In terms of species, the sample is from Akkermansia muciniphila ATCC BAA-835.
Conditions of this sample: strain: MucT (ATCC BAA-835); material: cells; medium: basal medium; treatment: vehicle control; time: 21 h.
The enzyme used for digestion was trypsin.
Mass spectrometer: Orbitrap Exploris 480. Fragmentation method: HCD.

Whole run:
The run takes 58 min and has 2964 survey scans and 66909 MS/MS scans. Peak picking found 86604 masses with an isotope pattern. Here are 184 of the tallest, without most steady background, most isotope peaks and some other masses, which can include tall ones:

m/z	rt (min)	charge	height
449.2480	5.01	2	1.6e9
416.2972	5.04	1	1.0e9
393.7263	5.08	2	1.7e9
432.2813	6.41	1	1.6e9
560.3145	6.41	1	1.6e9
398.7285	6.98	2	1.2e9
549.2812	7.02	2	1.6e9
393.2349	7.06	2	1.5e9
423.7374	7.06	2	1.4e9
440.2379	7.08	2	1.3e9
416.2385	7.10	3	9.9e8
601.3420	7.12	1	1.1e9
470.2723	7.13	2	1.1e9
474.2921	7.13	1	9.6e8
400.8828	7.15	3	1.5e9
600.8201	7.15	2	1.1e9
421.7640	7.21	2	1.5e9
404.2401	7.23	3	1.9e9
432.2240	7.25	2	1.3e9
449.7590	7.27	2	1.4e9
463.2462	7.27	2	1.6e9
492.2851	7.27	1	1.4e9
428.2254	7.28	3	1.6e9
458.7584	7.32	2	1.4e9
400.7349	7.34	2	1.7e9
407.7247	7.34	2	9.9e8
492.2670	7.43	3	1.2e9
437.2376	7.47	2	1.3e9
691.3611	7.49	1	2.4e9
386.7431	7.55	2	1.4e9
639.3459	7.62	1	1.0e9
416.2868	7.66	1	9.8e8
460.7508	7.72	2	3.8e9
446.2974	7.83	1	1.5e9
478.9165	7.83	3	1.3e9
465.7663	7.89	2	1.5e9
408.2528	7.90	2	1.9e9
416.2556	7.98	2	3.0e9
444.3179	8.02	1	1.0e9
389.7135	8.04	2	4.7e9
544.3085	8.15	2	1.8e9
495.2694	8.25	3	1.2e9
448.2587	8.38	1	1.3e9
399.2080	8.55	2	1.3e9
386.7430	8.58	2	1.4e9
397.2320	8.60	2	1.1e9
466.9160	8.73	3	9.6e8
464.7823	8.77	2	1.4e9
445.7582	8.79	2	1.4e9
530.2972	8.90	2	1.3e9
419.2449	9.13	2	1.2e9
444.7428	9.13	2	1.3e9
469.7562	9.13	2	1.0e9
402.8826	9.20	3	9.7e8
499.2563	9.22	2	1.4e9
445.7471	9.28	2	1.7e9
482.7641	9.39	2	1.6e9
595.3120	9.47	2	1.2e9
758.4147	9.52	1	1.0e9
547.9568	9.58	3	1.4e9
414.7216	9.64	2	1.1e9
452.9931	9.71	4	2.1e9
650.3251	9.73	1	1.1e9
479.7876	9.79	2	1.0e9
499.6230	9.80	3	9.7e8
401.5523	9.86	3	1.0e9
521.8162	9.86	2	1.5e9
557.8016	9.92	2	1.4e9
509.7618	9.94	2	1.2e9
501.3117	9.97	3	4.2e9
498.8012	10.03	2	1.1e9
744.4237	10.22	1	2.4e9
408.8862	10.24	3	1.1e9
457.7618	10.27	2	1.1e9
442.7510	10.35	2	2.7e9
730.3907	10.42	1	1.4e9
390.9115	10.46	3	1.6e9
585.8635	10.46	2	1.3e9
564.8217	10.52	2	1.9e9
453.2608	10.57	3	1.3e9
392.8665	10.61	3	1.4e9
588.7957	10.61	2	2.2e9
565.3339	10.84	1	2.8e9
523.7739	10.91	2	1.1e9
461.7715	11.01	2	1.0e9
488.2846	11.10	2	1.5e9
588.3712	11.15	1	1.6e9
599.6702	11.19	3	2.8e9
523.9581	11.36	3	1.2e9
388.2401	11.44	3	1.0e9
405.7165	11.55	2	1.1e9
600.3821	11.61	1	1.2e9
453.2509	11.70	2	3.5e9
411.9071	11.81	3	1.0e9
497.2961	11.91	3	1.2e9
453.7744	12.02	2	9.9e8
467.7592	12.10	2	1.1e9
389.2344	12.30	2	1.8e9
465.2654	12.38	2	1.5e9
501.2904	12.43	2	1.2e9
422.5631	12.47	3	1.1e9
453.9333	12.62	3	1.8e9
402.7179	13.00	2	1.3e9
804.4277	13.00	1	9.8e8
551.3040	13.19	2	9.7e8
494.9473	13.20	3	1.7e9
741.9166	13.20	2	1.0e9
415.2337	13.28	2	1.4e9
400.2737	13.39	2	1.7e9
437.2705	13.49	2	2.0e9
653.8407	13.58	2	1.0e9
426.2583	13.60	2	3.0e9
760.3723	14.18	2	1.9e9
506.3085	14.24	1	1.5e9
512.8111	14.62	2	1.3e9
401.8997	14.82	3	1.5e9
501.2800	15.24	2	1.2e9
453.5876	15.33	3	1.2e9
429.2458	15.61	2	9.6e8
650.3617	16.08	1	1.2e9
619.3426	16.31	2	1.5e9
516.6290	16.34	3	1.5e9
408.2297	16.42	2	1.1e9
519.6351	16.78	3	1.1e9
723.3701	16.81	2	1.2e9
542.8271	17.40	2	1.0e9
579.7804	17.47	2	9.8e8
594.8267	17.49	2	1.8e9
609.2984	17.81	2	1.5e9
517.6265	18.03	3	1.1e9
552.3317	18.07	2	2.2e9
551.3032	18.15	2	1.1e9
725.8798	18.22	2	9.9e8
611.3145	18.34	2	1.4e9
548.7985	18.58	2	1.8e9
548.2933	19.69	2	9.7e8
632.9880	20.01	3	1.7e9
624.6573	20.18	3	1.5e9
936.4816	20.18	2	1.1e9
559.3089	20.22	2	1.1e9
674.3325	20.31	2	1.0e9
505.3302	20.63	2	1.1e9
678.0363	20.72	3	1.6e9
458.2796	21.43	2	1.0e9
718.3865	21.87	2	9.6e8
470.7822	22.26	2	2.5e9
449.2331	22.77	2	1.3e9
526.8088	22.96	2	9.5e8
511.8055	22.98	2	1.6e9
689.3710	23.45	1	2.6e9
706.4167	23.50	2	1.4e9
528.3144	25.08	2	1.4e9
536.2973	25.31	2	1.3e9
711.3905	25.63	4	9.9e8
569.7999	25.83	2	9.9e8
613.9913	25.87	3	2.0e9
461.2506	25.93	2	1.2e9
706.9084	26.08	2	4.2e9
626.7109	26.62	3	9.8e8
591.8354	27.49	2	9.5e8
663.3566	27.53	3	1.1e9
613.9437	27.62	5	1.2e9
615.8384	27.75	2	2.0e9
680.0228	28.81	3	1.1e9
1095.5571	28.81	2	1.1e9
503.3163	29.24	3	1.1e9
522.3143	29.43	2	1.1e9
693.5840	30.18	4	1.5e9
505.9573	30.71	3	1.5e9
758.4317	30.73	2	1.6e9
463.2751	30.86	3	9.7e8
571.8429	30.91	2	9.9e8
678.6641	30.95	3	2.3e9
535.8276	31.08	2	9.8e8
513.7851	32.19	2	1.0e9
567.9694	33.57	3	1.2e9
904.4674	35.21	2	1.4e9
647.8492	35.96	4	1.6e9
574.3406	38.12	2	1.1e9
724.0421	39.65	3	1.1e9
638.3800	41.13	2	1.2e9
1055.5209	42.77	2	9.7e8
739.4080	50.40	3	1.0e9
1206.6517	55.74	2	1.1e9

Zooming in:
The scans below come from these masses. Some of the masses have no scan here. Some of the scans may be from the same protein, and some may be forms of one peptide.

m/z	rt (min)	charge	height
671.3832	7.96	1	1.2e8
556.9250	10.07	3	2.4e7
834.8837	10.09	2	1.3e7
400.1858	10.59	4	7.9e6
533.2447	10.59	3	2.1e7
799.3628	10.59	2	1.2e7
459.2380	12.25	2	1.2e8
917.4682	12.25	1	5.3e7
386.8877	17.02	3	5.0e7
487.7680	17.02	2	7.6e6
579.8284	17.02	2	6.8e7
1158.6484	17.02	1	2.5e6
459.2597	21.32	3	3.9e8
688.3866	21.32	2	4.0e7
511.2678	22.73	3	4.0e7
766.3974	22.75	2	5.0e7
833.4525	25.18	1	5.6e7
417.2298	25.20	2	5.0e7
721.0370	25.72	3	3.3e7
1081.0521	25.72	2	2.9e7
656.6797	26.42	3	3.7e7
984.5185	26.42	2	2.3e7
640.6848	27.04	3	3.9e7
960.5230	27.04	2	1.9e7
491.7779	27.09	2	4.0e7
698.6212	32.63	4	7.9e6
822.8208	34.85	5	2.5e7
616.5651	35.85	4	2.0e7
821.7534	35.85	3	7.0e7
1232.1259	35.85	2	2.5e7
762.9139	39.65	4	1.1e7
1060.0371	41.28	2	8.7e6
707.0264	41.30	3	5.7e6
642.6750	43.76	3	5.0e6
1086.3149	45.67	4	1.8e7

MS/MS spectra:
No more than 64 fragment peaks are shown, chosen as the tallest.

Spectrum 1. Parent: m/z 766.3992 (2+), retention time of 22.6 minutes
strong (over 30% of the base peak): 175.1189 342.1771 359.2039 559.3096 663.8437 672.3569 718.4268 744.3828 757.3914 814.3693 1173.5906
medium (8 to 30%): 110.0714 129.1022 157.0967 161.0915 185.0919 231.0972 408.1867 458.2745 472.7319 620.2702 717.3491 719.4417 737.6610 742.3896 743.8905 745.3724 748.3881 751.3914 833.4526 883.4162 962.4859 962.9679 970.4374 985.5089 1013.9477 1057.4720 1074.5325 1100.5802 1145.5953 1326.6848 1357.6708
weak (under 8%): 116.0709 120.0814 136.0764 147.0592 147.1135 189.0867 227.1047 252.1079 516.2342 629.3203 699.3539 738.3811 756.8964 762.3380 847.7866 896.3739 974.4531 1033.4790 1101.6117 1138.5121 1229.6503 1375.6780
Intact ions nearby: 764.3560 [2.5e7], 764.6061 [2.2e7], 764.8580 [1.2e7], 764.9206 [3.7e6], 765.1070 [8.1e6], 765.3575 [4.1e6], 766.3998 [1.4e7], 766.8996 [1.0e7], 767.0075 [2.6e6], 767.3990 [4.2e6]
Call: STPEGARDFLVPSR 0.99
Explained peaks:
* 757.39 = precursor-H2O++
* 559.31 = y10++
* 663.84 = y12-NH3++
* 1173.59 = b11
* 718.43 = y6
* 814.37 = b8
* 359.20 = y3
* 342.18 = y3-NH3
* 175.12 = y1
* 672.36 = y12++
* 1357.67 = b13
* 185.09 = internal PS
* 1326.68 = y12-NH3
* 833.45 = y7
* 1145.60 = a11
* 157.10 = internal PS-CO
* 1100.58 = y10-NH3
* 458.27 = y4
* 161.09 = a2
* 189.09 = b2
* 120.08 = imm. F
* 227.10 = internal PE

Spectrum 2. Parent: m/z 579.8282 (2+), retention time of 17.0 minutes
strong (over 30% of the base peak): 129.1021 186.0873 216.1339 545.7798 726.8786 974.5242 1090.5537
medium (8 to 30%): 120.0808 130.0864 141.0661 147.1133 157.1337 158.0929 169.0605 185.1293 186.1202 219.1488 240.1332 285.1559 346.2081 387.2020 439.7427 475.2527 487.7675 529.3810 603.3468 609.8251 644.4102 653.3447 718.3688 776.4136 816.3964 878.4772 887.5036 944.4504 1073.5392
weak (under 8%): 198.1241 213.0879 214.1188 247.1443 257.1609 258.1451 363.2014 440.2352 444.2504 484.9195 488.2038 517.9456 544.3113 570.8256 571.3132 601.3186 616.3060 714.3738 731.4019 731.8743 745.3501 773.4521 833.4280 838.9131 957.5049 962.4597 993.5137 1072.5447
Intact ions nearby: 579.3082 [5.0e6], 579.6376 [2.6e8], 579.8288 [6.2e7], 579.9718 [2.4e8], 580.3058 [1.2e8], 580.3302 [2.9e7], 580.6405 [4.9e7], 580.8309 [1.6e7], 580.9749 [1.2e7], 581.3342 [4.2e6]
Call: ALSNEDLRLK 0.99
Explained peaks:
* 129.10 = y1-H2O
* 974.52 = y8
* 157.13 = a2
* 487.77 = y8++
* 147.11 = y1
* 185.13 = b2
* 529.38 = y4
* 887.50 = y7
* 644.41 = y5
* 130.09 = y1-NH3
* 544.31 = y9++
* 773.45 = y6
* 571.31 = precursor-NH3++
* 570.83 = precursor-H2O++
* 444.25 = y7++
* 957.50 = y8-NH3
Further peaks fit a co-eluting peptide: ANVFSKPDFQKEAQK [z=3] - b2 186.09, b3 285.16, y3 346.21, y4 475.25, y5 603.35, y6 731.40, y7 878.48, y9 1090.55

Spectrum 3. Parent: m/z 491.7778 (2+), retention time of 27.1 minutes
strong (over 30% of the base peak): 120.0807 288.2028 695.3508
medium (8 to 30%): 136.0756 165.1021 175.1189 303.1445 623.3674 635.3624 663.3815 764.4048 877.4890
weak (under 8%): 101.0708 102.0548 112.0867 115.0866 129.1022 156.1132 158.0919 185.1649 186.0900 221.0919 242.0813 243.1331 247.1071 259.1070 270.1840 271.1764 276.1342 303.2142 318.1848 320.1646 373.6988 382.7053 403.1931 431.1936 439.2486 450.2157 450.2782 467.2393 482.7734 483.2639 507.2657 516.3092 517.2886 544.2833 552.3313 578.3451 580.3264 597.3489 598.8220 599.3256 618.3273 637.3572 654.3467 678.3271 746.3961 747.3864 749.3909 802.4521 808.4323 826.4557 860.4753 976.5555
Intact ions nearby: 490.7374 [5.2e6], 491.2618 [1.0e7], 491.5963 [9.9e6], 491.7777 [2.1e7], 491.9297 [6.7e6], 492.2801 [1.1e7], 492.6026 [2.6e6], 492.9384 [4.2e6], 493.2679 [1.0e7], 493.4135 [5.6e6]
Call: YRFLDLR 0.95
Explained peaks:
* 695.35 = b5
* 288.20 = y2
* 120.08 = imm. F
* 136.08 = imm. Y
* 663.38 = y5
* 175.12 = y1
* 303.14 = b2-NH3
* 439.25 = a3
* 271.18 = y2-NH3
* 808.43 = b6
* 158.09 = y1-NH3
* 483.26 = precursor-NH3++
* 450.22 = b3-NH3
* 802.45 = y6-NH3
* 580.33 = b4
* 678.33 = b5-NH3
* 112.09 = imm. R-NH3
* 552.33 = a4
* 516.31 = y4
* 467.24 = b3
* 482.77 = precursor-H2O++
Further peaks fit a co-eluting peptide: FQYGVLEGQFRK [z=3] - b2 276.13, y2 303.21, y3 450.28, y5 635.36, y6 764.40, y7 877.49, y8 976.56

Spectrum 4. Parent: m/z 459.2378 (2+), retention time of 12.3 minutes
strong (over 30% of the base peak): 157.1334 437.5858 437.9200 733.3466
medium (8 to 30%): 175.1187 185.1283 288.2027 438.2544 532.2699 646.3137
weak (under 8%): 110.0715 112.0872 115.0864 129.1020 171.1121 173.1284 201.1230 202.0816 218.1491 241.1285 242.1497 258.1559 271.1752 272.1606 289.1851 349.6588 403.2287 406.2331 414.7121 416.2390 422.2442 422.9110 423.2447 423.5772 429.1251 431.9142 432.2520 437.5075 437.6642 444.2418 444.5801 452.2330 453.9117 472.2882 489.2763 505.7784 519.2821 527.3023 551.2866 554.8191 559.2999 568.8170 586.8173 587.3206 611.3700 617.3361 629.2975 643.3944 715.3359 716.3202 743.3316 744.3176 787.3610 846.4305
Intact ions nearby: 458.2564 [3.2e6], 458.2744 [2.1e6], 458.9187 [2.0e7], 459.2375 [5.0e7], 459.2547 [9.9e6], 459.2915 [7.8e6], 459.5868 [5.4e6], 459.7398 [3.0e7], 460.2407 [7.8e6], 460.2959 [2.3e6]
Against scan 2, the neutral mass is about 241.18 Da lighter. Shared peaks include that scan's b2. Shifted by that mass: scan 2's y4 to 288.20 (y2 here), y5 to 403.23 (y3 here), y6 to 532.27 (y4 here), y7 to 646.31 (y5 here), y8 to 733.35 (y6 here).
Call: ALSNEDLR 0.99
Explained peaks:
* 733.35 = y6
* 157.13 = a2
* 288.20 = y2
* 646.31 = y5
* 185.13 = b2
* 175.12 = y1
* 532.27 = y4
* 403.23 = y3
* 173.13 = internal LS-CO
* 716.32 = y6-NH3
* 201.12 = internal LS
* 846.43 = y7
* 715.34 = y6-H2O
* 202.08 = internal SN
* 112.09 = imm. R-NH3
* 272.16 = b3
* 271.18 = y2-NH3
* 414.71 = y7-H2O++

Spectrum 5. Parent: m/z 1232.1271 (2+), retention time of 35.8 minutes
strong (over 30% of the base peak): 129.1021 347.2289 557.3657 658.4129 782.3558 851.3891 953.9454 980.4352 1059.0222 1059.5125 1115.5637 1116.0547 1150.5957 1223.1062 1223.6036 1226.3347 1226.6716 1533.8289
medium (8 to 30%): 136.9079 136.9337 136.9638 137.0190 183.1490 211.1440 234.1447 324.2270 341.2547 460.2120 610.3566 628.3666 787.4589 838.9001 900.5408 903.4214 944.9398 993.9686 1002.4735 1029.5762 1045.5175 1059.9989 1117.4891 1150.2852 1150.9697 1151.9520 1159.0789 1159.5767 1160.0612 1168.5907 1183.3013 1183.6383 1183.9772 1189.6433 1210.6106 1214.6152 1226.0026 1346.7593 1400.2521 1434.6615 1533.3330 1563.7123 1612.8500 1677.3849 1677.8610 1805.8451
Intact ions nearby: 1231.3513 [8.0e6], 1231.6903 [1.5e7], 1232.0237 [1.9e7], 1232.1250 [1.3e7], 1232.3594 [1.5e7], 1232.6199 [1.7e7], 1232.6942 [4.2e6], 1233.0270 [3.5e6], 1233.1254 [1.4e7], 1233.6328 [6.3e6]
Call: STRDYLDEHGFLEIETPILSK 0.99
Explained peaks:
* 557.37 = y5
* 1223.60 = precursor-NH3++
* 851.39 = b7
* 1223.11 = precursor-H2O++
* 1059.02 = b18++
* 953.95 = b16++
* 658.41 = y6
* 129.10 = y1-H2O
* 347.23 = y3
* 980.44 = b8
* 782.36 = b13++
* 1115.56 = b19++
* 944.94 = b16-H2O++
* 1159.58 = b20++ isotope
* 903.42 = b15++
* 1612.85 = y14
* 1117.49 = b9
* 787.46 = y7
* 900.54 = y8
* 234.14 = y2
* 460.21 = b4
* 838.90 = b14++
* 1002.47 = b17++
* 183.15 = internal PI-CO
* 1563.71 = b13
* 1159.08 = b20++
* 993.97 = b17-NH3++
* 1029.58 = y9
* 211.14 = internal PI
* 1346.76 = y12
* 1434.66 = b12
* 1805.85 = b15
* 324.23 = internal PIL

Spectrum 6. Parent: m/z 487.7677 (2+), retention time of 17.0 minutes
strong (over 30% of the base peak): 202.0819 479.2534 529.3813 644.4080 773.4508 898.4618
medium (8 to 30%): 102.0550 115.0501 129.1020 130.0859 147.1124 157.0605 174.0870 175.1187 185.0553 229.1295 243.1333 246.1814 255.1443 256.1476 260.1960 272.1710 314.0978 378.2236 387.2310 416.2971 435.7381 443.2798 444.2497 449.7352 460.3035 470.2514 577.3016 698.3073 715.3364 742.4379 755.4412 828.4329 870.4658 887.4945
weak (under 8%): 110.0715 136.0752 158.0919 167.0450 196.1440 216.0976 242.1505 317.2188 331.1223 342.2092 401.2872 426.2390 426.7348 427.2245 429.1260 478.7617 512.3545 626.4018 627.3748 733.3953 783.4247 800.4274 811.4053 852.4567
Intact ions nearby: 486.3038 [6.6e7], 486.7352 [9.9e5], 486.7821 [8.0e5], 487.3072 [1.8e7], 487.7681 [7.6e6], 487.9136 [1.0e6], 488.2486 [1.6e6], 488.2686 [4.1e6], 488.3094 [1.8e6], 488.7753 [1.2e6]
Compared with scan 2, this peptide measures about 184.12 Da lighter. The two peak together, so the shorter may have broken off the longer in the ion source. Recurring here: scan 2's y1, y4, y5, y6, y7 and y7++.
Call: SNEDLRLK 0.99
Explained peaks:
* 773.45 = y6
* 529.38 = y4
* 644.41 = y5
* 202.08 = b2
* 479.25 = precursor-NH3++
* 444.25 = y7++
* 129.10 = y1-H2O
* 147.11 = y1
* 755.44 = y6-H2O
* 185.06 = b2-NH3
* 416.30 = y3
* 378.22 = y6-H2O++
* 314.10 = b3-NH3
* 174.09 = a2
* 715.34 = b6
* 130.09 = y1-NH3
* 435.74 = y7-NH3++
* 870.47 = y7-NH3
* 698.31 = b6-NH3
* 387.23 = y6++
* 102.06 = imm. E
* 260.20 = y2
* 887.49 = y7
* 626.40 = y5-H2O
* 478.76 = precursor-H2O++
* 331.12 = b3
* 429.13 = b4-NH3
* 512.35 = y4-NH3

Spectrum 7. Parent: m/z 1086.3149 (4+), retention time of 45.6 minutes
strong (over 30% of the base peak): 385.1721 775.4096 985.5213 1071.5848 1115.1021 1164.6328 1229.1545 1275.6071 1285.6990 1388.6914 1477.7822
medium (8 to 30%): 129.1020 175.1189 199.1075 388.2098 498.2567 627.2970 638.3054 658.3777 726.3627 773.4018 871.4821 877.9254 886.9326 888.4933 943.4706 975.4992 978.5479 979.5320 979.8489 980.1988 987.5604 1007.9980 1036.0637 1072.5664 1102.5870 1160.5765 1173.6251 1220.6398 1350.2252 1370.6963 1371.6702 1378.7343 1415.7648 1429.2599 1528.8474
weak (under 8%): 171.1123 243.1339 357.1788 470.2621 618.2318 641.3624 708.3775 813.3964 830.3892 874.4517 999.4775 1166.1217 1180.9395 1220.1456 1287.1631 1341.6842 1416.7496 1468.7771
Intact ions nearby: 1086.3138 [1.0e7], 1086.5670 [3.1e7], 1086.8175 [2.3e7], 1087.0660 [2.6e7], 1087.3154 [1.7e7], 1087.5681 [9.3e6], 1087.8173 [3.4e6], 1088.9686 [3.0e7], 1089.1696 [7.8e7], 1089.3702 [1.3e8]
Call: LKTDTVDTTNADLPTGEIEVSADTLNVINKADVLPFQLDR 0.99
Explained peaks:
* 775.41 = y6
* 1115.10 = y20++
* 1229.15 = y22++
* 1388.69 = b13
* 1477.78 = y27++
* 1164.63 = y21++
* 985.52 = y27+++
* 385.17 = internal PTGE
* 1275.61 = b12
* 1285.70 = y23++
* 1071.58 = y19++
* 888.49 = y7
* 638.31 = b12++
* 1378.73 = y25++
* 1036.06 = y18++
* 1173.63 = y10
* 498.26 = internal PTGEI
* 175.12 = y1
* 1102.59 = y9
* 627.30 = internal PTGEIE
* 987.56 = y8
* 658.38 = b6
* 886.93 = b17++
* 978.55 = y17++
* 773.40 = b7
* 1220.64 = y22-NH3++
* 1429.26 = y26++
* 1415.76 = y12
* 388.21 = y6++
* 199.11 = internal PT
* 1370.70 = b13-H2O
* 1350.23 = y24++
* 1008.00 = b19++
* 1528.85 = y13
* 1371.67 = b13-NH3
* 1160.58 = b11
* 871.48 = y15++
* 975.50 = b9
* 877.93 = b17-H2O++
* 943.47 = b18++
* 874.45 = b8
* 1468.78 = y27-H2O++
* 171.11 = internal PT-CO
* 999.48 = b19-NH3++
* 357.18 = internal QLD
* 1220.15 = y22-H2O++
* 243.13 = internal EI
* 708.38 = y12++
* 813.40 = b16-H2O++

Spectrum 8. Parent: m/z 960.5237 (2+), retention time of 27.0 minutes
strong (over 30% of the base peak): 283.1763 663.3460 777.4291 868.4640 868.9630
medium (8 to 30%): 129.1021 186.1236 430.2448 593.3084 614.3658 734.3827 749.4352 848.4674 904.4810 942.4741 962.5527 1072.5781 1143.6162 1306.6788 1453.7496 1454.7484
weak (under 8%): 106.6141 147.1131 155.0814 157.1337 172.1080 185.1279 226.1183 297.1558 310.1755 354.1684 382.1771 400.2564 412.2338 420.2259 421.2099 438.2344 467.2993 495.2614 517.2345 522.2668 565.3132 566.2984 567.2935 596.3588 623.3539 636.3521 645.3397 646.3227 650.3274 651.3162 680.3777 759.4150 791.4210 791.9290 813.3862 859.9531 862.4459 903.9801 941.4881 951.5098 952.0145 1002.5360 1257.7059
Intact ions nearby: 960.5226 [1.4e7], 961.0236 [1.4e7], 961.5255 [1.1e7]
Call: LAPGKFYALPQAPQQYK 0.99
Explained peaks:
* 777.43 = b7
* 868.96 = y15++ isotope
* 868.46 = y15++
* 283.18 = internal PGK
* 663.35 = y5
* 1072.58 = y9
* 1143.62 = y10
* 1306.68 = y11
* 129.10 = y1-H2O
* 1454.75 = y12 isotope
* 734.38 = y6
* 1453.75 = y12
* 430.24 = internal PGKF
* 848.47 = b8
* 593.31 = internal PGKFY
* 614.37 = b6
* 749.44 = a7
* 942.47 = y8-NH3
* 186.12 = internal GK
* 904.48 = y16++ isotope
* 310.18 = y2
* 650.33 = internal PQAPQQ
* 1257.71 = b12
* 438.23 = y3
* 903.98 = y16++
* 952.01 = precursor-NH3++
* 596.36 = b6-H2O
* 226.12 = internal PQ
* 566.30 = y4
* 646.32 = y5-NH3
* 791.93 = y13++ isotope
* 859.95 = y15-NH3++
* 421.21 = y3-NH3
* 791.42 = y13++
* 297.16 = internal PQA
* 382.18 = internal FYA
* 185.13 = b2
* 951.51 = precursor-H2O++
* 157.13 = a2
* 862.45 = y7
* 420.23 = y3-H2O
* 155.08 = internal PG
* 467.30 = b5
* 495.26 = internal FYAL
* 147.11 = y1
* 522.27 = internal PQAPQ
* 759.42 = b7-H2O

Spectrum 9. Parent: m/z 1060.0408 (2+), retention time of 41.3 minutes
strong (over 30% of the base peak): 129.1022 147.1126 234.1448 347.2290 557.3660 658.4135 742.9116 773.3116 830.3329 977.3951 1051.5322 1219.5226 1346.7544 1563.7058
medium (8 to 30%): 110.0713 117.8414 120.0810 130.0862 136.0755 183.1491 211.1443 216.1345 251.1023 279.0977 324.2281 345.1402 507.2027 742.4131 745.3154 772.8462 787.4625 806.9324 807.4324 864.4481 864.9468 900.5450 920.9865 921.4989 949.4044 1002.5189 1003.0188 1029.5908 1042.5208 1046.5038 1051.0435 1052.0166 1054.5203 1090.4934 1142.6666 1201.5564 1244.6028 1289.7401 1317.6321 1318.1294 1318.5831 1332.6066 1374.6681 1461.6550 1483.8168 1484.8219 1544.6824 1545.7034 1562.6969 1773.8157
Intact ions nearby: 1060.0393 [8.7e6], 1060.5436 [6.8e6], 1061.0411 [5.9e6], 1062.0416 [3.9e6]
Relative to scan 5, this peptide measures about 344.17 Da lighter. The peaks in common include that scan's y2, y3, y5, y6, y7, y8, y9 and y12. Shifted by that mass: scan 5's b9 to 773.31 (b6 here), b12 to 1090.49 (b9 here), b13 to 1219.52 (b10 here), b15 to 1461.66 (b12 here).
Call: DYLDEHGFLEIETPILSK 0.90
Explained peaks:
* 557.37 = y5
* 234.14 = y2
* 347.23 = y3
* 1219.52 = b10
* 1051.53 = precursor-NH3++
* 1346.75 = y12
* 773.31 = b6
* 129.10 = y1-H2O
* 658.41 = y6
* 977.40 = b8
* 1563.71 = b13 isotope
* 742.91 = y13++ isotope
* 147.11 = y1
* 830.33 = b7
* 1562.70 = b13
* 1461.66 = b12
* 110.07 = imm. H
* 745.32 = a6
* 1142.67 = y10
* 1029.59 = y9
* 742.41 = y13++
* 279.10 = b2
* 1090.49 = b9
* 1332.61 = b11
* 183.15 = internal PI-CO
* 211.14 = internal PI
* 900.55 = y8
* 251.10 = a2
* 1003.02 = y17++ isotope
* 787.46 = y7
* 1544.68 = b13-H2O
* 324.23 = internal PIL
* 1289.74 = y11
* 1484.82 = y13 isotope
* 864.95 = y15++ isotope
* 1483.82 = y13
* 807.43 = y14++ isotope
* 216.13 = y2-H2O
* 130.09 = y1-NH3
* 1002.52 = y17++
* 507.20 = b4
* 120.08 = imm. F
* 949.40 = a8
* 864.45 = y15++
* 806.93 = y14++
* 772.85 = b13-H2O++
* 920.99 = y16++
* 136.08 = imm. Y

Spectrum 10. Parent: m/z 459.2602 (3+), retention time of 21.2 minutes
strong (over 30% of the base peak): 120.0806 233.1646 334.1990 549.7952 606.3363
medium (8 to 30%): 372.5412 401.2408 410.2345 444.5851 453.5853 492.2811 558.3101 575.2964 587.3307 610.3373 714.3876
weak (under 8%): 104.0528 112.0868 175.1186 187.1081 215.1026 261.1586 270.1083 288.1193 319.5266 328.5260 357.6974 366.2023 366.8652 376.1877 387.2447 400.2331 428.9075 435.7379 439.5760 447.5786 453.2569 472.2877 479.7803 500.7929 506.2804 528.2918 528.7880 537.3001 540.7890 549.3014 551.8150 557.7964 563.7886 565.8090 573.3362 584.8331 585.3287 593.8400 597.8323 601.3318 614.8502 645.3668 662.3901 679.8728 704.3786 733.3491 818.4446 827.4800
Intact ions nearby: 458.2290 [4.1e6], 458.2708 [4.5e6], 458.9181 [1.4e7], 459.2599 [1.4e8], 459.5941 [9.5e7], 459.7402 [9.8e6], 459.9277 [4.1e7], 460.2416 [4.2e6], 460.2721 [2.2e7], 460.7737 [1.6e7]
Call: FLDLRRPTMAR 0.99
Explained peaks:
* 334.20 = y8+++
* 120.08 = imm. F
* 549.80 = y9-NH3++
* 606.34 = y10-NH3++
* 233.16 = a2
* 492.28 = y8-NH3++
* 575.30 = y5
* 401.24 = b6++
* 558.31 = y9++
* 453.59 = precursor-NH3+++
* 372.54 = y9+++
* 410.23 = y10+++
* 175.12 = y1
* 601.33 = b10++
* 261.16 = b2
* 453.26 = precursor-H2O+++
* 500.79 = y8++
* 366.20 = y6++
* 435.74 = y7-NH3++
* 549.30 = y9-H2O++
* 112.09 = imm. R-NH3
* 614.85 = y10++
* 565.81 = b9++
* 376.19 = b3
* 645.37 = b5
* 104.05 = imm. M

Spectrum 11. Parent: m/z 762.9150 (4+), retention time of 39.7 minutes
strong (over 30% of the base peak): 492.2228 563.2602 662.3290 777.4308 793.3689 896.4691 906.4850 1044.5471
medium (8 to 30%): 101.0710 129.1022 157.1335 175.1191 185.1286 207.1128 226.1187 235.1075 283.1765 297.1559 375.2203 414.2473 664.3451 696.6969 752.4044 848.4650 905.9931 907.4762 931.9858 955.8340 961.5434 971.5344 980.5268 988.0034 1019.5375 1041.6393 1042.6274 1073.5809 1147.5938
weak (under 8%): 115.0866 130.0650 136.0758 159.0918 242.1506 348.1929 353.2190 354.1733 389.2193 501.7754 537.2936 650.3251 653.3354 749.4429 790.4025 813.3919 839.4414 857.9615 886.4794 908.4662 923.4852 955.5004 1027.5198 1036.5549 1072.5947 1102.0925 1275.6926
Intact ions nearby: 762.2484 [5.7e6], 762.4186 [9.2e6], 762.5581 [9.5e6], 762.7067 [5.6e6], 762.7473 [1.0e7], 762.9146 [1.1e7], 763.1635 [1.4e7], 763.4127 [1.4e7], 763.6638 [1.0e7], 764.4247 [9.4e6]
Relative to scan 8, this peptide measures about 1128.60 Da heavier. Recurring here: that scan's b2, b7 and b8. Shifted by that mass: that scan's y1 to 1275.69 (y11 here).
Call: LAPGKFYALPQAPQQYKQLLMVAGMER 0.90
Explained peaks:
* 777.43 = b7
* 1044.55 = y18++
* 896.47 = y15++
* 563.26 = y5
* 793.37 = y7
* 492.22 = y4
* 662.33 = y6
* 226.12 = internal PQ
* 157.13 = a2
* 961.54 = b9
* 848.47 = b8
* 664.35 = y17+++
* 185.13 = b2
* 931.99 = y16++
* 297.16 = internal PQA
* 235.11 = internal YA
* 175.12 = y1
* 1147.59 = y10
* 283.18 = internal PGK
* 1019.54 = y9
* 955.83 = y25+++ isotope
* 207.11 = internal YA-CO
* 696.70 = y18+++
* 101.07 = imm. Q
* 242.15 = internal QL
* 136.08 = imm. Y
* 389.22 = b7++
* 348.19 = internal YAL
* 650.33 = internal PQAPQQ
* 1275.69 = y11
* 955.50 = y25+++

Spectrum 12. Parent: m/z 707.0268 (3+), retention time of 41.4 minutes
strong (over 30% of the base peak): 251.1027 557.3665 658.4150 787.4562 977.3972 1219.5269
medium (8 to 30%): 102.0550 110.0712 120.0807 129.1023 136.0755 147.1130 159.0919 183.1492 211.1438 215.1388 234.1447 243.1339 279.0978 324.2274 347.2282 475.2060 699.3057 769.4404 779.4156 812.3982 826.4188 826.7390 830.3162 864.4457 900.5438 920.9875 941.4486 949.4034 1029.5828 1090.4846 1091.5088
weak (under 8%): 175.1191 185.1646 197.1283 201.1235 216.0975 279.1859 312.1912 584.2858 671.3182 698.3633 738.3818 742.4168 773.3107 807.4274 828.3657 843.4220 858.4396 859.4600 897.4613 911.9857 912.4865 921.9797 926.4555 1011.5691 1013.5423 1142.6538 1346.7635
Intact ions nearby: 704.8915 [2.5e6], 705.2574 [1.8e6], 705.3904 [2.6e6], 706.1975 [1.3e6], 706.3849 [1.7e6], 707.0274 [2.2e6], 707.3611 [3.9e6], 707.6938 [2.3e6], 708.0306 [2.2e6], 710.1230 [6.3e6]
The same neutral mass as scan 9, at another charge and at about the same time. The peaks in common include that scan's y6, y7, y8, y9, y12, y13++, y15++ and y16++.
Call: DYLDEHGFLEIETPILSK 0.99
Explained peaks:
* 251.10 = a2
* 557.37 = y5
* 787.46 = y7
* 1219.53 = b10
* 658.42 = y6
* 977.40 = b8
* 129.10 = y1-H2O
* 900.54 = y8
* 136.08 = imm. Y
* 279.10 = b2
* 120.08 = imm. F
* 1090.48 = b9
* 347.23 = y3
* 102.06 = imm. E
* 920.99 = y16++
* 234.14 = y2
* 110.07 = imm. H
* 1029.58 = y9
* 211.14 = internal PI
* 769.44 = y7-H2O
* 215.14 = internal LE-CO
* 183.15 = internal PI-CO
* 243.13 = internal LE
* 324.23 = internal PIL
* 864.45 = y15++
* 147.11 = y1
* 949.40 = a8
* 279.19 = y5++
* 742.42 = y13++
* 912.49 = y16-H2O++ isotope
* 201.12 = internal LS
* 773.31 = b6
* 1346.76 = y12
* 1011.57 = y9-H2O
* 312.19 = internal TPI
* 911.99 = y16-H2O++

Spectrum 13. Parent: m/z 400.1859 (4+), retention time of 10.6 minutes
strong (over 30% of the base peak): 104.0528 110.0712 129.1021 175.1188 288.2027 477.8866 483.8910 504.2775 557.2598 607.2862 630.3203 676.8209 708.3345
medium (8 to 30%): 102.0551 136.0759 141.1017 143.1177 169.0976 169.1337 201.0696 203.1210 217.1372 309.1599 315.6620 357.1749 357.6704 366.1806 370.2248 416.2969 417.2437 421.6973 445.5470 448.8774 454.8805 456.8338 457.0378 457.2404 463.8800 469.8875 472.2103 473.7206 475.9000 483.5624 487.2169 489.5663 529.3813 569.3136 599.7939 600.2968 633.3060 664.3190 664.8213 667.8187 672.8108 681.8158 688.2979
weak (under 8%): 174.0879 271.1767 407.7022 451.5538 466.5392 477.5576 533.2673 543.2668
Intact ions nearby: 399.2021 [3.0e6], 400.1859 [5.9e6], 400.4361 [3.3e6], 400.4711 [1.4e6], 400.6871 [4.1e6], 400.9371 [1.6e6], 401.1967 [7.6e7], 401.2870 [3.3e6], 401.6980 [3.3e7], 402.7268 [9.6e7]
Call: MNSYRTHTCSELR 0.99
Explained peaks:
* 104.05 = imm. M
* 607.29 = y5
* 288.20 = y2
* 504.28 = y4
* 175.12 = y1
* 676.82 = y11++
* 708.33 = y6
* 110.07 = imm. H
* 633.31 = y10++
* 489.57 = y12+++
* 667.82 = y11-H2O++
* 417.24 = y3
* 487.22 = b8-H2O++
* 136.08 = imm. Y
* 102.06 = imm. E
* 473.72 = y8++
* 271.18 = y2-NH3
* 451.55 = y11+++
* 543.27 = y9-NH3++

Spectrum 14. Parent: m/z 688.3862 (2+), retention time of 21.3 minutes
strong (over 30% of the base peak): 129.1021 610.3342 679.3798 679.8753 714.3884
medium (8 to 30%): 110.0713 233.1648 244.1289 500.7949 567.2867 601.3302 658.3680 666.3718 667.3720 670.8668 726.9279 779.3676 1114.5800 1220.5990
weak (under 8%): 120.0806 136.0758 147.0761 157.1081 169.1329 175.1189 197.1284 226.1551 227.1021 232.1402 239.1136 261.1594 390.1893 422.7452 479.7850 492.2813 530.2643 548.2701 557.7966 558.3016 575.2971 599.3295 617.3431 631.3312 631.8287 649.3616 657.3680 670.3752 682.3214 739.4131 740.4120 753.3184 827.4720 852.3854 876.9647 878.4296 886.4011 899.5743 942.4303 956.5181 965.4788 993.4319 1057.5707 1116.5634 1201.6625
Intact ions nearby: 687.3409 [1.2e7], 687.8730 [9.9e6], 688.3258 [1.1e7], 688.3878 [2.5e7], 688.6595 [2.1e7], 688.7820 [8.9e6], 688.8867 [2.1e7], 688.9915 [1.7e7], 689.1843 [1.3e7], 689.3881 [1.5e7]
Same neutral mass as scan 10, at another charge and at about the same time. Recurring here: that scan's b2, b10++, y1, y5 and y8++.
Call: FLDLRRPTMAR 0.90
Explained peaks:
* 679.88 = precursor-NH3++
* 679.38 = precursor-H2O++
* 500.79 = y8++
* 233.16 = a2
* 601.33 = b10++
* 175.12 = y1
* 492.28 = y8-NH3++
* 120.08 = imm. F
* 261.16 = b2
* 575.30 = y5
* 157.11 = y1-H2O
Further peaks fit a co-eluting peptide: KYWEEAADKYPDTAYGR [z=3] - y2 232.14, y5 567.29, y7 779.37, y8 942.43, b8 993.43

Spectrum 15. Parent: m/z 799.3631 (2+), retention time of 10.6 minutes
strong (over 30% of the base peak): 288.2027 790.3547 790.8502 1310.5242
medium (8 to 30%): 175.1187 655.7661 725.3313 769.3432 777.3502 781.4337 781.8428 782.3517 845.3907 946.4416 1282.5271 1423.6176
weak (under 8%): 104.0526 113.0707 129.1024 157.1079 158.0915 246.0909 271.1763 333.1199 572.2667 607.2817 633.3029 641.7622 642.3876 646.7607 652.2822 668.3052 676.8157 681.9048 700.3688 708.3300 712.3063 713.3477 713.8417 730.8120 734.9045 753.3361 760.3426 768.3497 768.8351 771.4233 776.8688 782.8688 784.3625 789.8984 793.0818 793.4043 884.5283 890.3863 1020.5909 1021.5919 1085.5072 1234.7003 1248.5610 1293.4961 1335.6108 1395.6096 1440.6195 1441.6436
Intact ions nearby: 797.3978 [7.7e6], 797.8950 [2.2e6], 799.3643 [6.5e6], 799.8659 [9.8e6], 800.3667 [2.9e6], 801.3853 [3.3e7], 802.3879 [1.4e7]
Same neutral mass as scan 13, at another charge and at about the same time. The peaks in common include that scan's y1, y2, y5, y6, y10++ and y11++.
Call: MNSYRTHTCSELR 0.99
Explained peaks:
* 790.85 = precursor-NH3++
* 288.20 = y2
* 1310.52 = b11
* 790.35 = precursor-H2O++
* 175.12 = y1
* 946.44 = y8
* 655.77 = b11++
* 1423.62 = b12
* 845.39 = y7
* 1282.53 = a11
* 725.33 = y12-NH3++
* 652.28 = b5
* 668.31 = y11-NH3++
* 708.33 = y6
* 712.31 = b12++
* 646.76 = b11-H2O++
* 246.09 = b2
* 1395.61 = a12
* 271.18 = y2-NH3
* 633.30 = y10++
* 1085.51 = y9-NH3
* 1293.50 = b11-NH3
* 676.82 = y11++
* 1335.61 = y11-NH3
* 607.28 = y5
* 104.05 = imm. M
* 890.39 = b7
* 333.12 = b3
* 1248.56 = y10-NH3
* 753.34 = b6
* 157.11 = y1-H2O
* 158.09 = y1-NH3

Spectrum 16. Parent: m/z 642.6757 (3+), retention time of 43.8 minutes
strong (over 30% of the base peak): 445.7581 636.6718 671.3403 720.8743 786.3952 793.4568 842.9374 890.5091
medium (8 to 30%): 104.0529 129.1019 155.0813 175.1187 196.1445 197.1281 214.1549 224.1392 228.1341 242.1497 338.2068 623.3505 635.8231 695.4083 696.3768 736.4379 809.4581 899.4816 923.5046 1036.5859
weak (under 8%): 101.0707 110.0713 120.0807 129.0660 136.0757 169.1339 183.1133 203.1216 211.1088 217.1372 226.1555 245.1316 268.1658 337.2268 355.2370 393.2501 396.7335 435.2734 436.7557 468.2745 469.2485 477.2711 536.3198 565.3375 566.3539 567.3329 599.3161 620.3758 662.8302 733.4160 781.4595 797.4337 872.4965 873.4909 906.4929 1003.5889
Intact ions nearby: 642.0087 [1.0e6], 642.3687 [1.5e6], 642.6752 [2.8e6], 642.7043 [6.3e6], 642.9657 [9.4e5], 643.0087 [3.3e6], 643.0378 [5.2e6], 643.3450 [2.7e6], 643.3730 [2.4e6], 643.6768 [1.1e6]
Call: QLLMVAGMERYFQIAR 0.99
Explained peaks:
* 842.94 = y14++
* 786.40 = y13++
* 720.87 = y12++
* 671.34 = y11++
* 636.67 = precursor-H2O+++
* 635.82 = y10++
* 696.38 = b7-NH3
* 214.15 = a2
* 338.21 = b3-NH3
* 175.12 = y1
* 224.14 = b2-H2O
* 242.15 = b2
* 899.48 = y15++
* 104.05 = imm. M
* 120.08 = imm. F
* 337.23 = b3-H2O
* 469.25 = b4-NH3
* 477.27 = y7++
* 355.24 = b3
* 101.07 = a1
* 567.33 = b5-H2O
* 217.14 = internal LM-CO
* 662.83 = y11-NH3++
* 245.13 = internal LM
* 129.07 = internal AG
* 136.08 = imm. Y
* 797.43 = y6
Further peaks fit a co-eluting peptide: LNPKLEPMLPGLSTLFR [z=3] - b2 228.13, y3 435.27, y4 536.32, y5 623.35, b6 695.41, y6 736.44, y7 793.46, y8 890.51, b8 923.50, y9 1003.59, b9 1036.59

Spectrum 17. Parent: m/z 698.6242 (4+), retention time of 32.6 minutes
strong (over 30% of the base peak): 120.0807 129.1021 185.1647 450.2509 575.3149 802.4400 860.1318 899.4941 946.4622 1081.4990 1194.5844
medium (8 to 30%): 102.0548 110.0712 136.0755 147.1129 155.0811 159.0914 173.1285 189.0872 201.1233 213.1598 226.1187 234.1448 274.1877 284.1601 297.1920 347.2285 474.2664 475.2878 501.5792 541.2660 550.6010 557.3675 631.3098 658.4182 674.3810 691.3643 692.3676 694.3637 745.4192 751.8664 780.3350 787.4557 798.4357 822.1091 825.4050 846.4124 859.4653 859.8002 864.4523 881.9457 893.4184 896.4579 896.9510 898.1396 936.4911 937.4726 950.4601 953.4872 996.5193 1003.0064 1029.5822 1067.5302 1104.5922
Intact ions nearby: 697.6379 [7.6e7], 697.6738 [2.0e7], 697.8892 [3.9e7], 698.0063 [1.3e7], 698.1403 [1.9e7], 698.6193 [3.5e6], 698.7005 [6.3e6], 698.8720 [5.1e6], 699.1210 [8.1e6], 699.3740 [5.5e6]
Against scan 5, the neutral mass is about 328.23 Da heavier. Recurring here: scan 5's y2, y3, y5, y6, y7 and y9. Shifted by that mass, divided by the ion's charge: that scan's b13++ to 946.46 (b16++ here), b14++ to 1003.01 (b17++ here), b15++ to 1067.53 (b18++ here).
Call: VTKSTRDYLDEHGFLEIETPILSK 0.90
Explained peaks:
* 129.10 = y1-H2O
* 946.46 = b16++
* 120.08 = imm. F
* 557.37 = y5
* 501.58 = b13+++
* 136.08 = imm. Y
* 787.46 = y7
* 631.31 = b16+++
* 110.07 = imm. H
* 658.42 = y6
* 825.41 = b14++
* 234.14 = y2
* 881.95 = b15++
* 173.13 = a2
* 864.45 = y15++
* 550.60 = b14+++
* 751.87 = b13++
* 898.14 = y23+++
* 1029.58 = y9
* 347.23 = y3
* 102.05 = imm. E
* 1067.53 = b18++
* 1003.01 = b17++
* 147.11 = y1
* 201.12 = b2
* 694.36 = precursor-NH3++++

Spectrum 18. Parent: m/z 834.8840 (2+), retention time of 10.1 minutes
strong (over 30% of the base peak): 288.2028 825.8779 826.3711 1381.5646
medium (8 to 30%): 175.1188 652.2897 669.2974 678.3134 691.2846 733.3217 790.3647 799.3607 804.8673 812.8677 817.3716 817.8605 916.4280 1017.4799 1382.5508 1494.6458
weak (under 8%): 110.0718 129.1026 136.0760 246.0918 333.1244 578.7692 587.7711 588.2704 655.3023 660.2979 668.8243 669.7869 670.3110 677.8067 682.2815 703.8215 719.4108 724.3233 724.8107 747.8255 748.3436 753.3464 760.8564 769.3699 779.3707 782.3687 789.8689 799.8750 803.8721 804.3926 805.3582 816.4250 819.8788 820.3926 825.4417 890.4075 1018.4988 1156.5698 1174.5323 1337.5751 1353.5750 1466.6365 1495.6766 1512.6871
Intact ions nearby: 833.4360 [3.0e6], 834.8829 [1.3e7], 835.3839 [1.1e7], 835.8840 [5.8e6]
Compared with scan 13, this peptide measures about 71.04 Da heavier. Shared peaks include scan 13's y1 and y2. Moved by the same mass, divided by the ion's charge: scan 13's y6 to 779.37, y10++ to 668.82.
Call: MNSYRTHTC(+71.04)SELR 0.70
Explained peaks:
* 826.37 = precursor-NH3++
* 288.20 = y2
* 825.88 = precursor-H2O++
* 1381.56 = b11
* 175.12 = y1
* 1017.48 = y8
* 691.28 = b11++
* 916.43 = y7
* 652.29 = b5
* 1494.65 = b12
* 747.83 = b12++
* 779.37 = y6
* 760.86 = y12-NH3++
* 682.28 = b11-H2O++
* 1353.58 = a11
* 703.82 = y11-NH3++
* 246.09 = b2
* 333.12 = b3
* 668.82 = y10++
* 110.07 = imm. H
* 136.08 = imm. Y
* 769.37 = y12++

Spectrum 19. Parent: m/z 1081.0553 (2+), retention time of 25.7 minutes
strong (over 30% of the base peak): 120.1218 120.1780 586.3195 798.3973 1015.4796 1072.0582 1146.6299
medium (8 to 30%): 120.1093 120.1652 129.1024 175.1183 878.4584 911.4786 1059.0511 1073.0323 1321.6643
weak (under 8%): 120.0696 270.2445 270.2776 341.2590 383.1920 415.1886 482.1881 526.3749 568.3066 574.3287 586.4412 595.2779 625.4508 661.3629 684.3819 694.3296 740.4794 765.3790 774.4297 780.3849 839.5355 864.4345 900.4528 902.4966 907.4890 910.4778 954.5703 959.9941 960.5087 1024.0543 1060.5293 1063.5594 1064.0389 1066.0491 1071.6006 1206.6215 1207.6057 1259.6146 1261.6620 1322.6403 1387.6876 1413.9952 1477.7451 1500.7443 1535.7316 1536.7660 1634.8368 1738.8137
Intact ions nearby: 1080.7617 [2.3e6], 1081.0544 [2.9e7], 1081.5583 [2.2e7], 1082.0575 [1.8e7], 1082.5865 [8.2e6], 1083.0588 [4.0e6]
Call: ASQQLRSEDMIQISGTVAAR 0.90
Explained peaks:
* 1015.48 = b9
* 1146.63 = y11
* 1072.06 = precursor-H2O++
* 175.12 = y1
* 900.45 = b8
* 1261.66 = y12
* 902.50 = y9
* 1259.61 = b11
* 661.36 = y7
* 1477.75 = y14
* 684.38 = b6
* 694.33 = b12++
* 574.33 = y6
* 1500.74 = b13
* 415.19 = b4
* 1387.69 = b12
* 864.43 = b16-H2O++

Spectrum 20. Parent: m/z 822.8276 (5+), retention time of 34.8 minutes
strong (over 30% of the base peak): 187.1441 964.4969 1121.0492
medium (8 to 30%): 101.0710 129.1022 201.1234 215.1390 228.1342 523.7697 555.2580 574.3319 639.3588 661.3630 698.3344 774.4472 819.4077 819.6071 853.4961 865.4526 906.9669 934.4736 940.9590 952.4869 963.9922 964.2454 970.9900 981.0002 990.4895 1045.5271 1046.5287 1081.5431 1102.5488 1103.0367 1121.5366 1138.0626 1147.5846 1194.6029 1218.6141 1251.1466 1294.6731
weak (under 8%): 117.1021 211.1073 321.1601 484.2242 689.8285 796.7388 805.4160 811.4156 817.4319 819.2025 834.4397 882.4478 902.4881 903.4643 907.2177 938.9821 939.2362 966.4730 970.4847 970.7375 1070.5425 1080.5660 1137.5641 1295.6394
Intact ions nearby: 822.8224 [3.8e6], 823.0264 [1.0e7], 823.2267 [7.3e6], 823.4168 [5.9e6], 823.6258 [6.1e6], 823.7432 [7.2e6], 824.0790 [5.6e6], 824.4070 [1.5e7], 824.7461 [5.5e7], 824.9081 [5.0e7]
Against scan 19, this peptide measures about 1949.01 Da heavier. The peaks in common include that scan's y6, y7 and y9.
Call: SGITQVVFHPEVNQDVAKASQQLRSEDMIQISGTVAAR 0.60
Explained peaks:
* 661.36 = y7
* 865.45 = y16-NH3++
* 574.33 = y6
* 101.07 = imm. Q
* 774.45 = y8
* 952.49 = b9-NH3
* 819.61 = precursor-NH3^5 isotope
* 819.41 = precursor-NH3^5
* 1294.67 = b12
* 1045.53 = y19++
* 817.43 = y15++
* 902.49 = y9
* 805.42 = y37^5

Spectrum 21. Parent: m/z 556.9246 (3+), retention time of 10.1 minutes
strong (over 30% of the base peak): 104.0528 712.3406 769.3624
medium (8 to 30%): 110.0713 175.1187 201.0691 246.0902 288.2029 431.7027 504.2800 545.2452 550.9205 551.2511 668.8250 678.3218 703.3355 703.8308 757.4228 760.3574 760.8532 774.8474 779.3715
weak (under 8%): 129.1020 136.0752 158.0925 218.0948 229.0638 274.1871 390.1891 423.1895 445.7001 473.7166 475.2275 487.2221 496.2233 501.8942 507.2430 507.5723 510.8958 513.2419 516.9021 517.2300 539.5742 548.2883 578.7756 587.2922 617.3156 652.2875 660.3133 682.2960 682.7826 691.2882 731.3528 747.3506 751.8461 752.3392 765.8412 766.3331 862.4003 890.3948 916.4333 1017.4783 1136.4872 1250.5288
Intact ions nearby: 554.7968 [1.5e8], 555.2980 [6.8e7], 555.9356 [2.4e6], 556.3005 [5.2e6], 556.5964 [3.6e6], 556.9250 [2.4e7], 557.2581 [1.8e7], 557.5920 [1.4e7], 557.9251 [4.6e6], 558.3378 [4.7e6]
Against scan 13, this peptide measures about 71.04 Da heavier. Shared peaks include that scan's y1, y2 and y4. Shifted by that mass, divided by the ion's charge: scan 13's y5 to 678.32, y6 to 779.37, y10++ to 668.83, y11++ to 712.34, y11+++ to 475.23.
Call: MNSYRTHTC(+71.04)SELR 0.90
Explained peaks:
* 769.36 = y12++
* 712.34 = y11++
* 104.05 = imm. M
* 678.32 = y5
* 551.25 = precursor-NH3+++
* 760.85 = y12-NH3++
* 779.37 = y6
* 288.20 = y2
* 550.92 = precursor-H2O+++
* 760.36 = y12-H2O++
* 504.28 = y4
* 668.83 = y10++
* 175.12 = y1
* 703.83 = y11-NH3++
* 703.34 = y11-H2O++
* 246.09 = b2
* 110.07 = imm. H
* 890.39 = b7
* 229.06 = b2-NH3
* 496.22 = b8++
* 513.24 = y12+++
* 445.70 = b7++
* 587.29 = y9++
* 390.19 = y6++
* 1017.48 = y8
* 660.31 = y5-H2O
* 691.29 = b11++
* 136.08 = imm. Y
* 916.43 = y7
* 652.29 = b5
* 862.40 = a7
* 475.23 = y11+++
* 218.09 = a2
* 158.09 = y1-NH3
* 578.78 = y9-NH3++
* 487.22 = b8-H2O++

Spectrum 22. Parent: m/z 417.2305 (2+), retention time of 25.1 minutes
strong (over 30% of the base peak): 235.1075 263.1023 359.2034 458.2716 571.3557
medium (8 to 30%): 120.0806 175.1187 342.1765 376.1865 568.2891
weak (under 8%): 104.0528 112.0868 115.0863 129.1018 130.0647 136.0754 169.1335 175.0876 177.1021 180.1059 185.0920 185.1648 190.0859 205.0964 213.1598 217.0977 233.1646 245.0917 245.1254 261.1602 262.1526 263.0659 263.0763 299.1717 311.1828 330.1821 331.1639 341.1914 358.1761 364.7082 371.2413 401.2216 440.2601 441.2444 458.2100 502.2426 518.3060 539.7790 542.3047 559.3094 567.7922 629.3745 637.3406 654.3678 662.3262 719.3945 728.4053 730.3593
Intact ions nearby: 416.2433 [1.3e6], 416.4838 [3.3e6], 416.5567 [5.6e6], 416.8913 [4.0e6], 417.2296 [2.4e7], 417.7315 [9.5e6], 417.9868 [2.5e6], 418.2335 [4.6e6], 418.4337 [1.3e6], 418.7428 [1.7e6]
Compared with scan 1, this peptide measures about 698.34 Da lighter. Recurring here: scan 1's y1, y3 and y4.
Call: DFLVPSR 0.99
Explained peaks:
* 235.11 = a2
* 571.36 = y5
* 359.20 = y3
* 458.27 = y4
* 263.10 = b2
* 120.08 = imm. F
* 376.19 = b3
* 342.18 = y3-NH3
* 175.12 = y1
* 185.16 = internal LV-CO
* 341.19 = y3-H2O
* 213.16 = internal LV
* 441.24 = y4-NH3
* 261.16 = internal FL
* 245.13 = y2-NH3
* 233.16 = internal FL-CO
* 245.09 = b2-H2O
* 262.15 = y2
* 185.09 = internal PS
* 112.09 = imm. R-NH3
* 440.26 = y4-H2O
* 358.18 = b3-H2O

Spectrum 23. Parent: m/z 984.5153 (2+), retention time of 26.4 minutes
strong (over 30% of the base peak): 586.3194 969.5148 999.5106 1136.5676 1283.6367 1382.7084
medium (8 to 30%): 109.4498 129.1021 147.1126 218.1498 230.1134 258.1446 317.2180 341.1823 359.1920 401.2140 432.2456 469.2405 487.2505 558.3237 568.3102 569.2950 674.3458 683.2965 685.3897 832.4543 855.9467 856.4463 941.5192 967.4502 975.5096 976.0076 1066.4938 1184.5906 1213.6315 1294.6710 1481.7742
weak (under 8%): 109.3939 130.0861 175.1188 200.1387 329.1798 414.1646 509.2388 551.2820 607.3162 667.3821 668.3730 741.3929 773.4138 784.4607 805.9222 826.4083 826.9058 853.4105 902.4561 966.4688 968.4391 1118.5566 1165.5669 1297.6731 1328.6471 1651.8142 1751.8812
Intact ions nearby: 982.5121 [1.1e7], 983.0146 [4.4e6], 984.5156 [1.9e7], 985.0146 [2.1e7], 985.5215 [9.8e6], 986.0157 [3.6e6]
Call: SGITQVVFHPEVNQDVAK 0.99
Explained peaks:
* 999.51 = y9
* 1136.57 = y10
* 1283.64 = y11
* 969.51 = b9
* 1382.71 = y12
* 586.32 = b6
* 218.15 = y2
* 976.01 = precursor-NH3++
* 487.25 = b5
* 685.39 = b7
* 856.45 = y15++ isotope
* 569.30 = b6-NH3
* 359.19 = b4
* 147.11 = y1
* 317.22 = y3
* 832.45 = b8
* 469.24 = b5-H2O
* 129.10 = y1-H2O
* 855.95 = y15++
* 941.52 = a9
* 674.35 = y6
* 230.11 = internal TQ
* 258.14 = b3
* 341.18 = b4-H2O
* 1481.77 = y13
* 568.31 = b6-H2O
* 975.51 = precursor-H2O++
* 558.32 = a6
* 683.30 = internal PEVNQD
* 432.25 = y4
* 1294.67 = b12
* 773.41 = y7
* 1651.81 = b15
* 329.18 = internal TQV
* 826.91 = b15++ isotope
* 826.41 = b15++
* 1118.56 = y10-H2O
* 741.39 = y13++
* 902.46 = y8
* 200.14 = y2-H2O
* 667.38 = b7-H2O
* 130.09 = y1-NH3

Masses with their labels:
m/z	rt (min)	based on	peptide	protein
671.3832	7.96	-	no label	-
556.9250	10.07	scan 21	MNSYRTHTC(+71.04)SELR	aspS
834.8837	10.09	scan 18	MNSYRTHTC(+71.04)SELR (uncertain)	aspS, if the peptide is right
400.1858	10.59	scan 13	MNSYRTHTCSELR	aspS
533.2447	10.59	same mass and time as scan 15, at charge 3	MNSYRTHTCSELR	aspS
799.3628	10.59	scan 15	MNSYRTHTCSELR	aspS
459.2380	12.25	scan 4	ALSNEDLR	aspS
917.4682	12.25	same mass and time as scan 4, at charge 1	ALSNEDLR	aspS
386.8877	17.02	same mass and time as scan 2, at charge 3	ALSNEDLRLK	aspS
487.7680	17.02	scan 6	SNEDLRLK	aspS
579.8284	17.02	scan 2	ALSNEDLRLK	aspS
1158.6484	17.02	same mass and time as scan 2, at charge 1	ALSNEDLRLK	aspS
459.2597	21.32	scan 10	FLDLRRPTMAR	aspS
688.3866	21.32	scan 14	FLDLRRPTMAR	aspS
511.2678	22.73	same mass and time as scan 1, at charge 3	STPEGARDFLVPSR	aspS
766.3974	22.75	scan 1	STPEGARDFLVPSR	aspS
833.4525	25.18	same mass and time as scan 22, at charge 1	DFLVPSR	aspS
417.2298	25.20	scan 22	DFLVPSR	aspS
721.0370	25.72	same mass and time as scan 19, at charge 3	ASQQLRSEDMIQISGTVAAR	aspS
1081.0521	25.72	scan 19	ASQQLRSEDMIQISGTVAAR	aspS
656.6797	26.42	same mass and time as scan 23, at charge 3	SGITQVVFHPEVNQDVAK	aspS
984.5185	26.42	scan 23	SGITQVVFHPEVNQDVAK	aspS
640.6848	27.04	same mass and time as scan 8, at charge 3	LAPGKFYALPQAPQQYK	aspS
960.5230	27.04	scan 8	LAPGKFYALPQAPQQYK	aspS
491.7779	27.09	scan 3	YRFLDLR	aspS
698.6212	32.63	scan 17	VTKSTRDYLDEHGFLEIETPILSK	aspS
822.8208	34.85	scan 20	SGITQVVFHPEVNQDVAKASQQLRSEDMIQISGTVAAR (uncertain)	aspS, if the peptide is right
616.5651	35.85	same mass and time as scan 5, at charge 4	STRDYLDEHGFLEIETPILSK	aspS
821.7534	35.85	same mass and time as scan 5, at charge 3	STRDYLDEHGFLEIETPILSK	aspS
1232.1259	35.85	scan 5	STRDYLDEHGFLEIETPILSK	aspS
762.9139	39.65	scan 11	LAPGKFYALPQAPQQYKQLLMVAGMER	aspS
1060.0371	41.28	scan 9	DYLDEHGFLEIETPILSK	aspS
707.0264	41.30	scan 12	DYLDEHGFLEIETPILSK	aspS
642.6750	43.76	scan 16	QLLMVAGMERYFQIAR	aspS
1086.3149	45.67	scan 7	LKTDTVDTTNADLPTGEIEVSADTLNVINKADVLPFQLDR	aspS

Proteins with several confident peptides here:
- Scans 1, 2, 3, 4, 5, 6, 7, 8, 9, 10, 11, 12, 13, 14, 15, 16, 17, 19, 21, 22 and 23: 17 peptides of Aspartate--tRNA(Asp/Asn) ligase (aspS, B2UKU7). These scans cover residues 1-13, 45-145 and 153-223 of its 597 residues. Scans 18 and 20 may belong here too.